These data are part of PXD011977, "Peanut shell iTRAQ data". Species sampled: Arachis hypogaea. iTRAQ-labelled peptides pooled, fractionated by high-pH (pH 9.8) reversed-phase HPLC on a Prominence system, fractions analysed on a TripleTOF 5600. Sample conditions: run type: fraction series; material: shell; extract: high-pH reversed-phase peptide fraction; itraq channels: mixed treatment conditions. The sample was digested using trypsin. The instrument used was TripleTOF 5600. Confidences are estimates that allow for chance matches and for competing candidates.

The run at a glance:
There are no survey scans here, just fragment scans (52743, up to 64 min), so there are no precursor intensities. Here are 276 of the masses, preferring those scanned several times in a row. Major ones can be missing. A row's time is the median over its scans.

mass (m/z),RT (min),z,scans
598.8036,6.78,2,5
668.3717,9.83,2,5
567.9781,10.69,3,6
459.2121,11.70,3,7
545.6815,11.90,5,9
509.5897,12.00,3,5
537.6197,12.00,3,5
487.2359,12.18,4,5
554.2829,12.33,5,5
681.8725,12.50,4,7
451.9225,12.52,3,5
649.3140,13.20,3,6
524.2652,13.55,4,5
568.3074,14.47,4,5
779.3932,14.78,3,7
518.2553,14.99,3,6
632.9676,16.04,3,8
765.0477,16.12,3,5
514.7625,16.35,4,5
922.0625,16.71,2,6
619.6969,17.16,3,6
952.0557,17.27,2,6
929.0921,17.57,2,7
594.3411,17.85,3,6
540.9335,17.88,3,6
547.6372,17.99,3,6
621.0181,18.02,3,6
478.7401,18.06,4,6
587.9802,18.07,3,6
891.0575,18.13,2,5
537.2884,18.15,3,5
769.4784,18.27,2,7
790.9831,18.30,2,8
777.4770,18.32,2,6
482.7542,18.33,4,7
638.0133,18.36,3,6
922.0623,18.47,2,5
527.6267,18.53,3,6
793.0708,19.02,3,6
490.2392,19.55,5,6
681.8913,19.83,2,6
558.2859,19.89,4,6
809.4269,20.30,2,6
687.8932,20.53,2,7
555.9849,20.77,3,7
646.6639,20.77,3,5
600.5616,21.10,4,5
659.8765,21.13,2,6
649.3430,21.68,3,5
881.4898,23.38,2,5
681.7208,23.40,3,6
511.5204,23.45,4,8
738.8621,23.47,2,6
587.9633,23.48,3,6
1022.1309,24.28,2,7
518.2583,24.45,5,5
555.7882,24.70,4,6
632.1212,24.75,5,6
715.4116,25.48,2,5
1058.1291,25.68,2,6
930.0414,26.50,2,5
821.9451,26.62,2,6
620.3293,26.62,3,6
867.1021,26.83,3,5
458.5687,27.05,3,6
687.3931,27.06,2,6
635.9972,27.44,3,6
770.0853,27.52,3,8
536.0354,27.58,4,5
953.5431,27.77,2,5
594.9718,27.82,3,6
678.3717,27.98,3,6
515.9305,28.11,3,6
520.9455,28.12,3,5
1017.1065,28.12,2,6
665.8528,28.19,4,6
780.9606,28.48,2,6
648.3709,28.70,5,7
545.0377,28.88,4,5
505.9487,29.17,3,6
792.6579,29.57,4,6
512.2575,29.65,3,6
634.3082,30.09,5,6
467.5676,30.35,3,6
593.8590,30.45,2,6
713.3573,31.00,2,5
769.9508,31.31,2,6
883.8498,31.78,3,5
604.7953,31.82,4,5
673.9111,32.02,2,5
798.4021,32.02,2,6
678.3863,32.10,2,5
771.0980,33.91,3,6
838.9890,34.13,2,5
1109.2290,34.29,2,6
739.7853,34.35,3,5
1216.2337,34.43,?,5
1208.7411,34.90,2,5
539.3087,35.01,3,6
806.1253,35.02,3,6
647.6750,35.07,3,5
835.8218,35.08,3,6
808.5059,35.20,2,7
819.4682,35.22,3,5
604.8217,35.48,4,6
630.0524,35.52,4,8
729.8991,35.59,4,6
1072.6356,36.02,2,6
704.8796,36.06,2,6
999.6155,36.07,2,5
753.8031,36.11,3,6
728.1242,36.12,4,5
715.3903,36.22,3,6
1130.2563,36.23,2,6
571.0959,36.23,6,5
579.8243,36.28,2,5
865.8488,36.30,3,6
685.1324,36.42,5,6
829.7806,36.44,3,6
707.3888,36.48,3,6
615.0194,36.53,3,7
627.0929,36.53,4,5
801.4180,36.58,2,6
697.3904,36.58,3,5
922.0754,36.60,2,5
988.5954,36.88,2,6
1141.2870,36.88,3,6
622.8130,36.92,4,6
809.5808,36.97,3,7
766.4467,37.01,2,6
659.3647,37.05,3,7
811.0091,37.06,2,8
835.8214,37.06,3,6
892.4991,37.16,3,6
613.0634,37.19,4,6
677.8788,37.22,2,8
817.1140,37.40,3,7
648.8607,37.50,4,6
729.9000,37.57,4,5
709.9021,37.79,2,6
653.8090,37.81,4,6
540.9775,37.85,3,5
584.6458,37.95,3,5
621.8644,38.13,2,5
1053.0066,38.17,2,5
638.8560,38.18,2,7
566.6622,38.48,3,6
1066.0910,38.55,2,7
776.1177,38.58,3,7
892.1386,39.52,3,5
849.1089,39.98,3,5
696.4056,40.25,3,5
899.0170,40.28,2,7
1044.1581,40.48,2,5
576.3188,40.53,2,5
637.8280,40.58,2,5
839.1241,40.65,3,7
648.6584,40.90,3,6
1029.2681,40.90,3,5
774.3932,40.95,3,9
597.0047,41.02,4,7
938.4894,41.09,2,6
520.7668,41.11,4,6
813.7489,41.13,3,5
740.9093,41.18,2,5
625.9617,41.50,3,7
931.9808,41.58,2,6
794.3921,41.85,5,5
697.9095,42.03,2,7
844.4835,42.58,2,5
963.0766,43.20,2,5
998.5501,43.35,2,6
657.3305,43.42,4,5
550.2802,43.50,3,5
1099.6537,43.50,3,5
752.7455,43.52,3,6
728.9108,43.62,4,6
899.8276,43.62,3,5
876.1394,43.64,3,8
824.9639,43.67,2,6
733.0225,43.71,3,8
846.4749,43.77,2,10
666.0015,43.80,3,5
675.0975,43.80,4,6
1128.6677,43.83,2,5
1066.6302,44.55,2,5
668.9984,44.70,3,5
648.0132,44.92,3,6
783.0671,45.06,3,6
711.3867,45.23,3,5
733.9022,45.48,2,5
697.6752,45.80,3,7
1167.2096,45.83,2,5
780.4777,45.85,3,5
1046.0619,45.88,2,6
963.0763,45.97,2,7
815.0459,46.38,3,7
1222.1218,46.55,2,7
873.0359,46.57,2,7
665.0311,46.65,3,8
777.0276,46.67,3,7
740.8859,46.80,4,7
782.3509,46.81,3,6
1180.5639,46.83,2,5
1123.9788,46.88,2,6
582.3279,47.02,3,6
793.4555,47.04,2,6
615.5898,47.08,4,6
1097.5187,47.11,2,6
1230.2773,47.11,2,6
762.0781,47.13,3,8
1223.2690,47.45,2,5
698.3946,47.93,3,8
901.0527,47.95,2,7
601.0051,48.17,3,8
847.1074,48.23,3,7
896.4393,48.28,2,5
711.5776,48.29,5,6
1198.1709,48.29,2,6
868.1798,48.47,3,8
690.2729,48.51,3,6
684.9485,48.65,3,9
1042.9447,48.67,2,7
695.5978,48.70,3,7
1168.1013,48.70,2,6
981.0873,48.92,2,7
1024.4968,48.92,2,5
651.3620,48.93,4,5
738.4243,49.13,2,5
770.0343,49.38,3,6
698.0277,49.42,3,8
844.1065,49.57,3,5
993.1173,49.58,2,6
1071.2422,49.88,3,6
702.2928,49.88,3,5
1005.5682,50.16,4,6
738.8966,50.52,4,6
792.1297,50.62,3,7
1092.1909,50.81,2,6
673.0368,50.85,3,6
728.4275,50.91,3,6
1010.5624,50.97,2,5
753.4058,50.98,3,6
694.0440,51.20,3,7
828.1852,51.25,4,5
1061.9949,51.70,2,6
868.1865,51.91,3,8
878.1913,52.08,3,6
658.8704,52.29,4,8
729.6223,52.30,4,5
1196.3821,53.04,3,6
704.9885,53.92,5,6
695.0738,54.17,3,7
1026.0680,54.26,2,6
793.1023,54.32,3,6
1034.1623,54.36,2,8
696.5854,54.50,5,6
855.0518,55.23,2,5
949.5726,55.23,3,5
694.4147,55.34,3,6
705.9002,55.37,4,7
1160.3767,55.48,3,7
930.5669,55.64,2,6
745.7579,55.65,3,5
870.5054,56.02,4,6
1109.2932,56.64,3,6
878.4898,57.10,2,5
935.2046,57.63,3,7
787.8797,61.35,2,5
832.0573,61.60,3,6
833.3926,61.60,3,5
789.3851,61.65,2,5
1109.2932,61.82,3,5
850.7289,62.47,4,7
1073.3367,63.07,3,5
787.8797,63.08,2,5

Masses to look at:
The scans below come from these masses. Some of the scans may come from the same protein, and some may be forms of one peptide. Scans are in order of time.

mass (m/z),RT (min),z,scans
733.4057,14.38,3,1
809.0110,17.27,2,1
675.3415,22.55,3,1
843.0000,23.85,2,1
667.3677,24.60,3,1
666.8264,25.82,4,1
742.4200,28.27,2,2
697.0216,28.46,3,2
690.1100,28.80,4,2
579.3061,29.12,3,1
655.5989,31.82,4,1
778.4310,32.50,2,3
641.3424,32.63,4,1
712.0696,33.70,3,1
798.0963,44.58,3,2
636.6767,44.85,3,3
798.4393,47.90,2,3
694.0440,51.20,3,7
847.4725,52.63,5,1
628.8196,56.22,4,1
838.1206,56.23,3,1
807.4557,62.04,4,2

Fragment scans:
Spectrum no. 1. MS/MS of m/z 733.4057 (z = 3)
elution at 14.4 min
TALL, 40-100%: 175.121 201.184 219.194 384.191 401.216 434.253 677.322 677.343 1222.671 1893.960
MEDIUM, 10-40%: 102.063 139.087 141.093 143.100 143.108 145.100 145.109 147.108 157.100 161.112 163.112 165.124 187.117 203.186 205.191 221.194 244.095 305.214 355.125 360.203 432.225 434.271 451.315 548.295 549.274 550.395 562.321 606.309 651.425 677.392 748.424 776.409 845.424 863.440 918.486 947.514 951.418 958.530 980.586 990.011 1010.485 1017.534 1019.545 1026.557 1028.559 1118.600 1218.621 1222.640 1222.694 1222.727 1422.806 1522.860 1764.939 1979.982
Fragment ions: y1 +R 175.121, y3 +PE 401.216, y5 +K[+304.2054]F 980.586, y8 +GAN 1222.694, y10 +SL 1422.806, y13 +QDV 1764.939, b1 +[+304.2054]-E 434.253, b2 +Q 562.321, b3 +D 677.343, b4 +V 776.409, b5 +S 863.440, b9 1218.621, y3-NH3 384.191, b5-H2O 845.424, b6-H2O 958.530, intact tag 305.214
Hits:
1. [+304.2054]-EQDVSLGANK[+304.2054]FPER (prob. 0.99)

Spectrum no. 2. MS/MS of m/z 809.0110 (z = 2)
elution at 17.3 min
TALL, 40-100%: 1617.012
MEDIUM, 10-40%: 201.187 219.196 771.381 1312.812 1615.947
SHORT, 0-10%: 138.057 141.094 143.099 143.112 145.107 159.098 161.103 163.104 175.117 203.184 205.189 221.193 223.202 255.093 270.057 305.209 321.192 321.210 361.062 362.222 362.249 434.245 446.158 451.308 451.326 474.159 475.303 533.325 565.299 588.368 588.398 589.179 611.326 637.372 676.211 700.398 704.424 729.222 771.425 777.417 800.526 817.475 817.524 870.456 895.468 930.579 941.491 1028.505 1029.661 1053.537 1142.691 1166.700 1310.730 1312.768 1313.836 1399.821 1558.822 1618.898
Fragment ions: y1 +K[+304.2054] 451.326, y2 +H 588.368, y4 +LV 800.526, b5 704.424, b6 +I 817.524, b7 +L 930.579, b8 +V 1029.661, b9 +H 1166.700, intact tag 305.209
Hits:
1. [+304.2054]-GLAGTILVHK[+304.2054] (prob. 0.90)

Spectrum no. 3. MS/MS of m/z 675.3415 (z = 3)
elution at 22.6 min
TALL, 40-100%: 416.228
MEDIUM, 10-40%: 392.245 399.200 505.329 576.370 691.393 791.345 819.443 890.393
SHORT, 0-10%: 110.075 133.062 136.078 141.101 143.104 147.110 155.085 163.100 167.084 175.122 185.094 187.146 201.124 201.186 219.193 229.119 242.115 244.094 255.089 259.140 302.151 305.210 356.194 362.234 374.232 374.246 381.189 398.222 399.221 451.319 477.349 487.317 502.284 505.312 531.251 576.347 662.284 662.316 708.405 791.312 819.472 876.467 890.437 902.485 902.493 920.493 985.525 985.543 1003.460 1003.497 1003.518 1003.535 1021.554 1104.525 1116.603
Fragment ions: y1 +R 175.122, y4 +PGS 416.228, y5 +D 531.251, y6 +M 662.284, y7 +E 791.345, y8 +V 890.393, y9 +L 1003.497, y10 +T 1104.525, b1 +[+304.2054]-S 392.245, b2 +I 505.329, b3 +A 576.370, b4 +D 691.393, b5 +Q 819.443, b6 +T 920.493, b7 +T 1021.554, y3-NH3 302.151, y4-H2O 398.222, y4-NH3 399.200, b2-H2O 487.317, b6-H2O 902.485, b7-H2O 1003.535, b8-H2O 1116.603, int. VE-CO 201.124, int. VE 229.119, int. PGS 242.115, int. DQ 244.094, intact tag 305.210
Hits:
1. [+304.2054]-SIADQTTLVEMDPGSR (prob. 0.99)

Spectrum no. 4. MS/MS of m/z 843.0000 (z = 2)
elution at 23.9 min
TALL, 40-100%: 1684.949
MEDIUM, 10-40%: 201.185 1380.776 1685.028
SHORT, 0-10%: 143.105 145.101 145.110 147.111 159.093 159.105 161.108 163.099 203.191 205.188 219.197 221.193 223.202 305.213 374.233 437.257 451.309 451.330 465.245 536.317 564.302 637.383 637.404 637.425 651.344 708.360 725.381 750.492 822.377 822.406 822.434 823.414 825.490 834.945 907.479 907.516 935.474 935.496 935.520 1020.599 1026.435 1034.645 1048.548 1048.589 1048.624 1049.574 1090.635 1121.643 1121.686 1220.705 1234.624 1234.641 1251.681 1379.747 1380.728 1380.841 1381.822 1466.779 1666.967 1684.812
Fragment ions: y1 +K[+304.2054] 451.309, y2 +W 637.404, y3 +L 750.492, y6 +GNL 1034.645, y7 +S 1121.643, b1 +[+304.2054]-C[+57.0215] 465.245, b2 +V 564.302, b3 +S 651.344, b4 +G 708.360, b5 +N 822.406, b6 +L 935.496, b7 +L 1048.589, b8 +W 1234.641, a1 437.257, a2 536.317, immonium W 159.093, intact tag 305.213
Hits:
1. [+304.2054]-C[+57.0215]VSGNLLWK[+304.2054] (prob. 0.99)

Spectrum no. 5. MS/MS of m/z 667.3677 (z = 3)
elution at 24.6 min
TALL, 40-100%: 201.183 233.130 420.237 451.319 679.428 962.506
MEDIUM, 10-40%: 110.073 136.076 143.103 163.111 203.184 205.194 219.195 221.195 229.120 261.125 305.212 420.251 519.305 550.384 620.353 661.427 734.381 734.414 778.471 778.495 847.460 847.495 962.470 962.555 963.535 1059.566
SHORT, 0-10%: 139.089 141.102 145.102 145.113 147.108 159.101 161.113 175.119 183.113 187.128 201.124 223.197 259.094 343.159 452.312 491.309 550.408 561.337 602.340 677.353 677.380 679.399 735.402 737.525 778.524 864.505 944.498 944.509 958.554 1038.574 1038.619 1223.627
Fragment ions: y1 +K[+304.2054] 451.319, y2 +V 550.384, y3 +E 679.428, y4 +V 778.495, y6 +PY 1038.619, b1 +[+304.2054]-D 420.237, b2 +V 519.305, b3 +T 620.353, b4 +G 677.380, b6 +GL 847.495, b7 +D 962.506, b8 +P 1059.566, y3-H2O 661.427, b3-H2O 602.340, b7-H2O 944.498, a2 491.309, int. VT-H2O 183.113, int. VT 201.124, int. PY 261.125, int. GGLD 343.159, immonium Y 136.076, intact tag 305.212
Hits:
1. [+304.2054]-DVTGGLDPYVEVK[+304.2054] (prob. 0.99)

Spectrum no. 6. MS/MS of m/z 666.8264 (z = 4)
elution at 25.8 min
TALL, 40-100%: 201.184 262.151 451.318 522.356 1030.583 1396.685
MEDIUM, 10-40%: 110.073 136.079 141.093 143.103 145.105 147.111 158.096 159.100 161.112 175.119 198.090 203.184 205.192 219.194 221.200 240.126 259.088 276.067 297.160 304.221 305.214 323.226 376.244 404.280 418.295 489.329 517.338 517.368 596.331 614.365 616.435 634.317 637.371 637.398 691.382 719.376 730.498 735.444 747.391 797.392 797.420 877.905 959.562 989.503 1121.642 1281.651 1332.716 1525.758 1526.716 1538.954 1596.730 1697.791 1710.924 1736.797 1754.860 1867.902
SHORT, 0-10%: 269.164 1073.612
Fragment ions: y1 +K[+304.2054] 451.318, y2 +A 522.356, y3 +D 637.371, y4 +C[+57.0215] 797.420, b1 +[+304.2054]-L 418.295, b7 1121.642, b8 +C[+57.0215] 1281.651, b9 +D 1396.685, b12 +EAT 1697.791, b13 +G 1754.860, b13++ 877.905, b14 +L 1867.902, b13-H2O 1736.797, intact tag 305.214
Hits:
1. [+304.2054]-LLDRDGFC[+57.0215]DEATGLC[+57.0215]DAK[+304.2054] (prob. 0.99)

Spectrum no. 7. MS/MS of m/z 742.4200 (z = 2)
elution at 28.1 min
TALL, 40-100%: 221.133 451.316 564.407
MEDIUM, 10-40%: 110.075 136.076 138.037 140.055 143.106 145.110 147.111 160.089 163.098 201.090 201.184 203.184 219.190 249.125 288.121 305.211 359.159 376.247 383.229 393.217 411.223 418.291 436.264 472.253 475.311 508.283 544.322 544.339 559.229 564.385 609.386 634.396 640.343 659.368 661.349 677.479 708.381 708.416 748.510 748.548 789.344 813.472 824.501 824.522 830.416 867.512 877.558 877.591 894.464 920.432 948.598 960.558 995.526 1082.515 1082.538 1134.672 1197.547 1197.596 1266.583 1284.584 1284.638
Fragment ions: y1 +K[+304.2054] 451.316, y2 +L 564.407, y3 +L 677.479, y4 +A 748.510, y5 +E 877.558, y6 +A 948.598, y8 +GE 1134.672, b2 +TF 249.125, b9 920.432, b8-H2O 789.344, a2 221.133, intact tag 305.211
Hits:
1. TFTGEAEALLK[+304.2054] (prob. 0.99)

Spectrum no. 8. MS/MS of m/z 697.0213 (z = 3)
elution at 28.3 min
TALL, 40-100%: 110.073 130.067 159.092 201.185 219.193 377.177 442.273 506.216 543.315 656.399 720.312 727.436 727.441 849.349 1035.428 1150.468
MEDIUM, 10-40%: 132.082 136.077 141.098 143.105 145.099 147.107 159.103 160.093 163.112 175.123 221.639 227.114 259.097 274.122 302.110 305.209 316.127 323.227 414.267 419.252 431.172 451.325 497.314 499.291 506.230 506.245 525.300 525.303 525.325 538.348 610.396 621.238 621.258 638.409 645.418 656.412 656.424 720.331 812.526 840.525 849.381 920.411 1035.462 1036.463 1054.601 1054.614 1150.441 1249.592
Fragment ions: y3 +SRD 377.177, y4 +E 506.216, y5 +D 621.238, y6 +V 720.312, y7 +E 849.349, y8 +W 1035.428, y9 +D 1150.468, b1 +[+304.2054]-H 442.273, b1++ 221.639, b2 +T 543.315, b3 +L 656.399, b4 +A 727.441, b5 +I 840.525, b7 +VD 1054.614, b2-H2O 525.303, a1 414.267, a5 812.526, int. VDES 431.172, immonium H 110.073, immonium W 159.092, intact tag 305.209
Hits:
1. [+304.2054]-HTLAIVDWEVDESRD (prob. 0.99)

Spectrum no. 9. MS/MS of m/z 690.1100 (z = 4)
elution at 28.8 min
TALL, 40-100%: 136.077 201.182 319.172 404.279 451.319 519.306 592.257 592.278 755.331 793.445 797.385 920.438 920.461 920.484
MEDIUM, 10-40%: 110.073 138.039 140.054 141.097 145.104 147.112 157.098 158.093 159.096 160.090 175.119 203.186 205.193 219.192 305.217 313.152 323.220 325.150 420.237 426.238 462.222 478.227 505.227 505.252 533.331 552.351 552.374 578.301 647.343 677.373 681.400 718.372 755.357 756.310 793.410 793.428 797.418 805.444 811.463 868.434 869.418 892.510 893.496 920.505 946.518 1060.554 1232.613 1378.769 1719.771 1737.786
Fragment ions: y1 +K[+304.2054] 451.319, y2 +T 552.374, y3 +E 681.400, b1 +[+304.2054]-D 420.237, b3 +GT 578.301, b4 +V 677.373, b5 +Q 805.444, b6 +D 920.461, b9 +PSQ 1232.613, y4-NH3 793.428
Hits:
1. [+304.2054]-DGTVQDPSQIPSASFLEETK[+304.2054] (prob. 0.90)

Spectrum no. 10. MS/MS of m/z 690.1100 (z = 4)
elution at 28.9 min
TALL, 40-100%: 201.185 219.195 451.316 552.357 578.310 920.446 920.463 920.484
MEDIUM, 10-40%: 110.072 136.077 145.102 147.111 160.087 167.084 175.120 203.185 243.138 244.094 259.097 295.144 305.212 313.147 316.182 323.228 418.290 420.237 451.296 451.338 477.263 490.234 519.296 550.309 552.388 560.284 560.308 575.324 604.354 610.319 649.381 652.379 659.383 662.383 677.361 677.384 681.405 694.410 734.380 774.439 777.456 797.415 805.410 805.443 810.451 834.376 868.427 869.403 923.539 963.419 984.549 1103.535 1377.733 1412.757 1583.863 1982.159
Same precursor as scan 9 and at about the same time. Recurring here: scan 9's b1, b3, b4, b5, b6, y1 and y3.
Fragment ions: y1 +K[+304.2054] 451.316, y2 +T 552.357, y3 +E 681.405, y4 +E 810.451, y5 +L 923.539, y10 1412.757, b1 +[+304.2054]-D 420.237, b2 +G 477.263, b3 +T 578.310, b4 +V 677.384, b5 +Q 805.443, b6 +D 920.463, b3-H2O 560.308, a3 550.309, a4 649.381, int. PSQIPS 610.319, intact tag 305.212
Hits:
1. [+304.2054]-DGTVQDPSQIPSASFLEETK[+304.2054] (prob. 0.99)

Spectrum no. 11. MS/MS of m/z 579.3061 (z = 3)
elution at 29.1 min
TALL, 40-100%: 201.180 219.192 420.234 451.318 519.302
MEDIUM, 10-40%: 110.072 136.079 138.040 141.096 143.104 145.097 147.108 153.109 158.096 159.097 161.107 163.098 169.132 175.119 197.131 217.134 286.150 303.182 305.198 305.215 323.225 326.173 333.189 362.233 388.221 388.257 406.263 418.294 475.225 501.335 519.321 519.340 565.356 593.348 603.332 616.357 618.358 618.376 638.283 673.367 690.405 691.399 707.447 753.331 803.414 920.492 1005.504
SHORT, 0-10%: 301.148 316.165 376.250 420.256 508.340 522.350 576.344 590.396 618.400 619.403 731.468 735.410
Fragment ions: no ion series assigned
Hits: no reliable match

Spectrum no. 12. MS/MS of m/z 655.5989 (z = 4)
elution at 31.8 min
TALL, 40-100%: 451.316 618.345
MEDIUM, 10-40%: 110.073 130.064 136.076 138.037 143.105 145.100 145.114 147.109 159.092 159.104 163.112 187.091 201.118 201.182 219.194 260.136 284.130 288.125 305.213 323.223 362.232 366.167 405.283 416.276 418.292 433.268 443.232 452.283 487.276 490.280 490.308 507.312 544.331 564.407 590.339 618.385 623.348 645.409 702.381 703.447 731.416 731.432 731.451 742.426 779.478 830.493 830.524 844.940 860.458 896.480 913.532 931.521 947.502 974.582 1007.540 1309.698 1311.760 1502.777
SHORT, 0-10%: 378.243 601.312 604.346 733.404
Fragment ions: y1 +K[+304.2054] 451.316, y2 +I 564.407, y4 +NT 779.478, y11 1502.777, y12++ +W 844.940, b1 +[+304.2054]-G 362.232, b2 +A 433.268, b3 +G 490.280, b4 +Q 618.345, b5 +I 731.432, b6 +V 830.493, b4-NH3 601.312, b7-H2O 913.532, a2 405.283, immonium H 110.073, immonium W 159.092, intact tag 305.213
Hits:
1. [+304.2054]-GAGQIVTWVSDPMHGNTIK[+304.2054] (prob. 0.99)

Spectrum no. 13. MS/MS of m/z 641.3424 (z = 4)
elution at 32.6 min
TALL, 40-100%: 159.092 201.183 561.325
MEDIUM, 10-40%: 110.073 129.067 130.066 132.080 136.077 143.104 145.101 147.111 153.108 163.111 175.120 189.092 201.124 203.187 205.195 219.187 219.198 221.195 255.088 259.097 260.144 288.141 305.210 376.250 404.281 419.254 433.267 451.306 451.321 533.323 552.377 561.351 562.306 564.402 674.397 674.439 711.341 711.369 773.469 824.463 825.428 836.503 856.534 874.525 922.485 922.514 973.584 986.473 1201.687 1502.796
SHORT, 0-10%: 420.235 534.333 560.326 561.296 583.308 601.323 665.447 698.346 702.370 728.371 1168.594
Relative to scan 12, the neutral mass is about 57.03 Da lighter. The peaks in common include that scan's y1, y2 and y11. Moved by the same mass: that scan's b2 to 376.250 (b1 here), b4 to 561.325 (b3 here), b6 to 773.469 (b5 here).
Fragment ions: y1 +K[+304.2054] 451.321, y2 +I 564.402, y3 +T 665.447, y5 +GN 836.503, y6 +H 973.584, y8 +PM 1201.687, y10++ +SD 702.370, y11 +V 1502.796, b1 +[+304.2054]-A 376.250, b2 +G 433.267, b3 +Q 561.325, b5 +IV 773.469, b6 +T 874.525, b6-H2O 856.534, immonium H 110.073, immonium W 159.092, intact tag 305.210
Hits:
1. [+304.2054]-AGQIVTWVSDPMHGNTIK[+304.2054] (prob. 0.99)

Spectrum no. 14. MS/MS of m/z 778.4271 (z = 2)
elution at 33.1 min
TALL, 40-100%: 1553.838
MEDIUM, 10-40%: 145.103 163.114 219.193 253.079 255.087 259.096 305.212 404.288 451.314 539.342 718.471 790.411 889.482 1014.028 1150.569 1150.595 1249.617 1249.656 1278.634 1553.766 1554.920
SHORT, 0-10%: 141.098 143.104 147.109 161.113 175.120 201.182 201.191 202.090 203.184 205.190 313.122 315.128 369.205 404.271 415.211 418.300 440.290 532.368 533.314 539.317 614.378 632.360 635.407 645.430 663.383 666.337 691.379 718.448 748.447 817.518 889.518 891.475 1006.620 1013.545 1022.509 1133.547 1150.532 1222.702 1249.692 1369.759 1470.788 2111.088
Fragment ions: y1 +R 175.120, y6 691.379, y8 +AE 891.475, y9 +M 1022.509, y10 +Q 1150.569, b1 +[+304.2054]-V 404.288, b3 +QM 663.383, y10-NH3 1133.547, precursor 1553.838, intact tag 305.212
Hits:
1. [+304.2054]-VQMAEAVAQFR at M+2 (prob. 0.80)

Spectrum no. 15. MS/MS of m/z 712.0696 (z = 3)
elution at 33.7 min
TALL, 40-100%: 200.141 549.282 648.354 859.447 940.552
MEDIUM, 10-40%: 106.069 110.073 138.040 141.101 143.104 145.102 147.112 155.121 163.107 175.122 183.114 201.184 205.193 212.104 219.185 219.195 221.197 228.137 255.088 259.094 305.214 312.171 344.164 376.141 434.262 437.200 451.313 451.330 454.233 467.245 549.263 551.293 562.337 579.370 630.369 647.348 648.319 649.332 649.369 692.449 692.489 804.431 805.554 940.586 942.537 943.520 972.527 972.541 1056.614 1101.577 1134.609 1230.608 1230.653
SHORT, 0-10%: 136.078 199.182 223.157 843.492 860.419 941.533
Fragment ions: y1 +K[+304.2054] 451.313, y2 +Q 579.370, y3 +I 692.449, y4 +I 805.554, b1 +[+304.2054]-E 434.262, b2 +D 549.282, b3 +V 648.354, b5 +PN 859.447, b6 +L 972.527, b7 +E 1101.577, b8 +E 1230.608, int. PNLE 454.233, intact tag 305.214
Hits:
1. [+304.2054]-EDVPNLEEVIIQK[+304.2054] (prob. 0.99)

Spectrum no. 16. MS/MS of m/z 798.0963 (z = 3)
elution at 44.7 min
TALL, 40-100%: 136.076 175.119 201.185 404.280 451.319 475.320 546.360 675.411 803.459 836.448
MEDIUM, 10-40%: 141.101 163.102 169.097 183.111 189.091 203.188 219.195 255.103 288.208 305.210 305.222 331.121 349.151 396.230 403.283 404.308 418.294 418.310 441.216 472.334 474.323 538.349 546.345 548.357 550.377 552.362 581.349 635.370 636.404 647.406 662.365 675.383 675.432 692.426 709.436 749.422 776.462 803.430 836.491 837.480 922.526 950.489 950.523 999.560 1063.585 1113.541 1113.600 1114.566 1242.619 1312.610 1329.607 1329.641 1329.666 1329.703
Fragment ions: y1 +R 175.119, y2 +L 288.208, y6 749.422, y7 +S 836.448, y10 +ENY 1242.619, y11 +S 1329.641, b1 +[+304.2054]-V 404.280, b2 +A 475.320, b3 +A 546.360, b4 +E 675.411, b5 +Q 803.459, b6 +F 950.523, y11-NH3 1312.610, a4 647.406, a6 922.526, int. NYA 349.151, immonium Y 136.076
Hits:
1. [+304.2054]-VAAEQFISENYSNYAILR (prob. 0.99)

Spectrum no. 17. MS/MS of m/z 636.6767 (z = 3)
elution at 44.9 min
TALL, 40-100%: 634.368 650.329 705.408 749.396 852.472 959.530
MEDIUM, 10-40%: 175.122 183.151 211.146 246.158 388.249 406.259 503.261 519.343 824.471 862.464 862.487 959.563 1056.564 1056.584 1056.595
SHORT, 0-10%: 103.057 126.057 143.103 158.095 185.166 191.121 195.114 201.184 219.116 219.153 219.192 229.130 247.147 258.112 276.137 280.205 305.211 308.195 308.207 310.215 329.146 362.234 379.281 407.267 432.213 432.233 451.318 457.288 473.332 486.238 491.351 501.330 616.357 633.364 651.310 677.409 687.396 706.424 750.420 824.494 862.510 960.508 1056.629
Fragment ions: y1 +R 175.122, y2 +A 246.158, y4 +GE 432.213, y5 +A 503.261, y6 +F 650.329, y7 +V 749.396, y8 +I 862.487, y9 +P 959.530, y10 +P 1056.584, b1 +[+304.2054]-T 406.259, b2 +L 519.343, b3 +D 634.368, b4 +A 705.408, b5 +F 852.472, y1-NH3 158.095, y2-NH3 229.130, y5-NH3 486.238, b2-H2O 501.330, b3-H2O 616.357, b4-H2O 687.396, a2 491.351, a4 677.409, int. PP 195.114, int. PI 211.146, int. PPI 308.195, int. AGEA 329.146, int. PPIV 407.267, intact tag 305.211
Hits:
1. [+304.2054]-TLDAFPPIVFAGEAR (prob. 0.99)

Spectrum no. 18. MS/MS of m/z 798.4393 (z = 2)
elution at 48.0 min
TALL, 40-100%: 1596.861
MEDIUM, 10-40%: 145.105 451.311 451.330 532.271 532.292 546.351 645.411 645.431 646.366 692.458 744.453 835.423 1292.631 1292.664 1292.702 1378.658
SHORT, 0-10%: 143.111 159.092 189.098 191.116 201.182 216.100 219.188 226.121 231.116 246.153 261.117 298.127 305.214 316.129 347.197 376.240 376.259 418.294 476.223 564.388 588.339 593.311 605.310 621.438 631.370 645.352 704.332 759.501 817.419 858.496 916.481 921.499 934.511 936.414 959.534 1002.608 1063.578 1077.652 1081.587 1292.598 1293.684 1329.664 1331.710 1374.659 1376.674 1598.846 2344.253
Fragment ions: no ion series assigned
Hits: not identified

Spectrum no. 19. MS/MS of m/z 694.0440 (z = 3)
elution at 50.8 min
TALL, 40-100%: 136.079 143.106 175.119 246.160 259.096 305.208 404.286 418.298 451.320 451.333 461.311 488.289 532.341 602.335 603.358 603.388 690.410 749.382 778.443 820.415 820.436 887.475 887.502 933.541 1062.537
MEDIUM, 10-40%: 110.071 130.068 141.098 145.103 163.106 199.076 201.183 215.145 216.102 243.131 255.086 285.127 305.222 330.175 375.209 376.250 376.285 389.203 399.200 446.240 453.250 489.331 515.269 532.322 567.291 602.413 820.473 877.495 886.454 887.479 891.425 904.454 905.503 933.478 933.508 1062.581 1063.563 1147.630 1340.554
Fragment ions: y1 +R 175.119, y4 +IAE 488.289, y5 +N 602.335, y6 +F 749.382, y7 +A 820.436, y8 +L 933.508, y9 +E 1062.537, b1 +[+304.2054]-L 418.298, b2 +N 532.341, b3 +A 603.388, b4 +S 690.410, b6 +QS 905.503, b8 +LE 1147.630, b6-H2O 887.479, int. LAFN 446.240
Hits:
1. [+304.2054]-LNASQSLELAFNIAER (prob. 0.99)

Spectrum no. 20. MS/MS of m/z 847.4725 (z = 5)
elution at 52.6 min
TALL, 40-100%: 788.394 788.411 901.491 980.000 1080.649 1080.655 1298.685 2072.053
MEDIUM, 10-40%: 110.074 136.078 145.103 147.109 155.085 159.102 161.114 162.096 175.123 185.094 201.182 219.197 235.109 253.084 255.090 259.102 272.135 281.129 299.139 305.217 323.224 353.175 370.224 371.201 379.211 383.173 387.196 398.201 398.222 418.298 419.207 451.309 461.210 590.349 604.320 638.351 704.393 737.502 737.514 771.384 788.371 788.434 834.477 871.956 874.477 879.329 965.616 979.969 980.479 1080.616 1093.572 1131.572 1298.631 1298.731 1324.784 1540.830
Fragment ions: y5 604.320, y7 +PS 788.411, y8 +L 901.491, y12 1298.685, b1 +[+304.2054]-K[+304.2054] 737.514, b3 +ID 965.616, b4 +D 1080.649, b6 +PF 1324.784, b8 +TD 1540.830, b10++ +SD 871.956, b12++ +TD 980.000, b13 +L 2072.053, y2-NH3 272.135, y3-NH3 419.207, y7-NH3 771.384, int. VPSN 398.201
Hits:
1. [+304.2054]-K[+304.2054]IDDPFTDSDTDLLIPGISSPVPSNVLPSPAFNR (prob. 0.90)

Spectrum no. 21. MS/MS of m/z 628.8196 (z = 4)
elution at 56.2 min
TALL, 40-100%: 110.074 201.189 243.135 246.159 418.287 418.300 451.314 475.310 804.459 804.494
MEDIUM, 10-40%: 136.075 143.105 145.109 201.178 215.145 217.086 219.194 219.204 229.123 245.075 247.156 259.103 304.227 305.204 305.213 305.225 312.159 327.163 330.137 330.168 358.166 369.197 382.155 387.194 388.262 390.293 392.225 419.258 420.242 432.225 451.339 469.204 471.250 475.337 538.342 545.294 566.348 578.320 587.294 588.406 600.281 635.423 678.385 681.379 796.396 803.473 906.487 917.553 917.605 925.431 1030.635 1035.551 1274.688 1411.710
Fragment ions: y1 +K[+304.2054] 451.314, y2 +D 566.348, y3 +D 681.379, y4 +D 796.396, y5 +E 925.431, b1 +[+304.2054]-L 418.300, b2 +G 475.310, b3 +L 588.406, b5 +TD 804.459, b6 +L 917.553, b7 +L 1030.635, b9 +ED 1274.688, a1 390.293, intact tag 305.213
Hits:
1. [+304.2054]-LGLTDLLEDLEAEDDDK[+304.2054] (prob. 0.99)

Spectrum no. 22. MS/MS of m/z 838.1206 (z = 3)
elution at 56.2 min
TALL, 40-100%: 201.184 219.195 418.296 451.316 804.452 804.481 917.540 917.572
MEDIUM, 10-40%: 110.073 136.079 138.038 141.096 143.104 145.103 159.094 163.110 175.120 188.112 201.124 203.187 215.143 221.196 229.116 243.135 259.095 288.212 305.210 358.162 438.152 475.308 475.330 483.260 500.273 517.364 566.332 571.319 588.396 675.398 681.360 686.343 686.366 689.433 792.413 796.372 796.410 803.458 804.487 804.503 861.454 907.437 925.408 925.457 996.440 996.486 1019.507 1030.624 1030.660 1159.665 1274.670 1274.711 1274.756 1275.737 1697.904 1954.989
Same neutral mass as scan 21, at another charge and at about the same time. The peaks in common include that scan's b1, b3, b6, b9, y1 and y4.
Fragment ions: y1 +K[+304.2054] 451.316, y3 +DD 681.360, y4 +D 796.410, y5 +E 925.457, y6 +A 996.486, y15++ 1019.507, b1 +[+304.2054]-L 418.296, b3 +GL 588.396, b5 +TD 804.481, b6 +L 917.572, b7 +L 1030.660, b8 +E 1159.665, b9 +D 1274.711, y5-H2O 907.437, int. LED 358.162
Hits:
1. [+304.2054]-LGLTDLLEDLEAEDDDK[+304.2054] (prob. 0.99)

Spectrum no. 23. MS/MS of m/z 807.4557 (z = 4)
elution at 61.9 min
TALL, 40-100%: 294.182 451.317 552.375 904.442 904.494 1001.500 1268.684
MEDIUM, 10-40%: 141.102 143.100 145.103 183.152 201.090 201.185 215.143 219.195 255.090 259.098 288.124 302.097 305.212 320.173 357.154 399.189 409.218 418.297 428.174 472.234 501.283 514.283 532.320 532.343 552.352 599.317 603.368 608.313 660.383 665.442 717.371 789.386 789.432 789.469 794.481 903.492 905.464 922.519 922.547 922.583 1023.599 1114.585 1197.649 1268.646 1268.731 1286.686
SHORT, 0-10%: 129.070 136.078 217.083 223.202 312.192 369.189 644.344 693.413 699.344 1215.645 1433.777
Fragment ions: y1 +K[+304.2054] 451.317, y2 +T 552.375, y3 +L 665.442, y4 +E 794.481, y6 +GA 922.547, y7 +T 1023.599, b1 +[+304.2054]-L 418.297, b2 +N 532.343, b3 +A 603.368, b5 +GE 789.432, b8 +DPI 1114.585, b9 +T 1215.645, b10 +A 1286.686, b11 +F 1433.777, b9-H2O 1197.649, b10-H2O 1268.684, int. PIT-H2O 294.182, int. GED 302.097, int. PIT 312.192, intact tag 305.212
Hits:
1. [+304.2054]-LNAGEDPITAFVLSSEAALTGAELTK[+304.2054] (prob. 0.99)

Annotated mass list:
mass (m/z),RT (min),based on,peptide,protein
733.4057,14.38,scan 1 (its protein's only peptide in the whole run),[+304.2054]-EQDVSLGANK[+304.2054]FPER,Aquaporin (A0A444YD85) (rests on one peptide)
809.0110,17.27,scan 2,[+304.2054]-GLAGTILVHK[+304.2054],"3,4-dihydroxy-2-butanone kinase (A0A444Z1I5)"
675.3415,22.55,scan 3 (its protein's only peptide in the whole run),[+304.2054]-SIADQTTLVEMDPGSR,Peroxidase (A0A445E0U7) (rests on one peptide)
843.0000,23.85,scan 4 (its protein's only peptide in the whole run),[+304.2054]-C[+57.0215]VSGNLLWK[+304.2054],Peptidase C1A papain C-terminal domain-containing protein (A0A445CN03) (rests on one peptide)
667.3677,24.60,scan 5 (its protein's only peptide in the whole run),[+304.2054]-DVTGGLDPYVEVK[+304.2054],C2 domain-containing protein (A0A445EJ13) (rests on one peptide)
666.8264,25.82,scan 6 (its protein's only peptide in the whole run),[+304.2054]-LLDRDGFC[+57.0215]DEATGLC[+57.0215]DAK[+304.2054],Thylakoid lumenal protein (A0A444Z8Z4) (rests on one peptide)
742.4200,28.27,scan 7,TFTGEAEALLK[+304.2054],atpA
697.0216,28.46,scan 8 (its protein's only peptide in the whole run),[+304.2054]-HTLAIVDWEVDESRD,RCC1-like domain-containing protein (A0A444X9G0) (rests on one peptide)
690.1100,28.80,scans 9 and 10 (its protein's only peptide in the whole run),[+304.2054]-DGTVQDPSQIPSASFLEETK[+304.2054],Glycosyltransferase (A0A445BF35) (rests on one peptide)
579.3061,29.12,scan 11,no label,-
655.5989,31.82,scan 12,[+304.2054]-GAGQIVTWVSDPMHGNTIK[+304.2054],Phospho-2-dehydro-3-deoxyheptonate aldolase (A0A445BAL3)
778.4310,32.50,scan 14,[+304.2054]-VQMAEAVAQFR at M+2 (uncertain),"RmlD-like substrate binding domain-containing protein (A0A445EGW3), if the peptide is right"
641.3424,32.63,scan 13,[+304.2054]-AGQIVTWVSDPMHGNTIK[+304.2054],Phospho-2-dehydro-3-deoxyheptonate aldolase (A0A445BAL3)
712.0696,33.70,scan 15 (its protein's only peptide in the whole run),[+304.2054]-EDVPNLEEVIIQK[+304.2054],soluble epoxide hydrolase (A0A445C021) (rests on one peptide)
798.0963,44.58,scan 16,[+304.2054]-VAAEQFISENYSNYAILR,RmlD-like substrate binding domain-containing protein (A0A445EGW3)
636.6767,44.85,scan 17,[+304.2054]-TLDAFPPIVFAGEAR,a variant or close relative of Phospho-2-dehydro-3-deoxyheptonate aldolase (A0A445BAL3)
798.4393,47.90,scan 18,no label,-
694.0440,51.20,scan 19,[+304.2054]-LNASQSLELAFNIAER,Phospho-2-dehydro-3-deoxyheptonate aldolase (A0A445BAL3)
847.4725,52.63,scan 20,[+304.2054]-K[+304.2054]IDDPFTDSDTDLLIPGISSPVPSNVLPSPAFNR,Glycosyltransferase (A0A445C7P6)
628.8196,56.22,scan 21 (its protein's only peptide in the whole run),[+304.2054]-LGLTDLLEDLEAEDDDK[+304.2054],Tyrosinase copper-binding domain-containing protein (A0A444WYK0) (rests on one peptide)
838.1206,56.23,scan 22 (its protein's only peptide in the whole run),[+304.2054]-LGLTDLLEDLEAEDDDK[+304.2054],Tyrosinase copper-binding domain-containing protein (A0A444WYK0) (rests on one peptide)
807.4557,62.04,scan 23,[+304.2054]-LNAGEDPITAFVLSSEAALTGAELTK[+304.2054],"3,4-dihydroxy-2-butanone kinase (A0A444Z1I5)"

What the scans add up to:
- Scans 2 and 23: 2 peptides of 3,4-dihydroxy-2-butanone kinase (Ahy_B05g075600, A0A444Z1I5). These scans cover residues 158-167 and 522-547 of its 592 residues.
- Scans 12, 13, 17 and 19: 4 peptides of Phospho-2-dehydro-3-deoxyheptonate aldolase (Ahy_A10g050833, A0A445BAL3) or of its close relatives.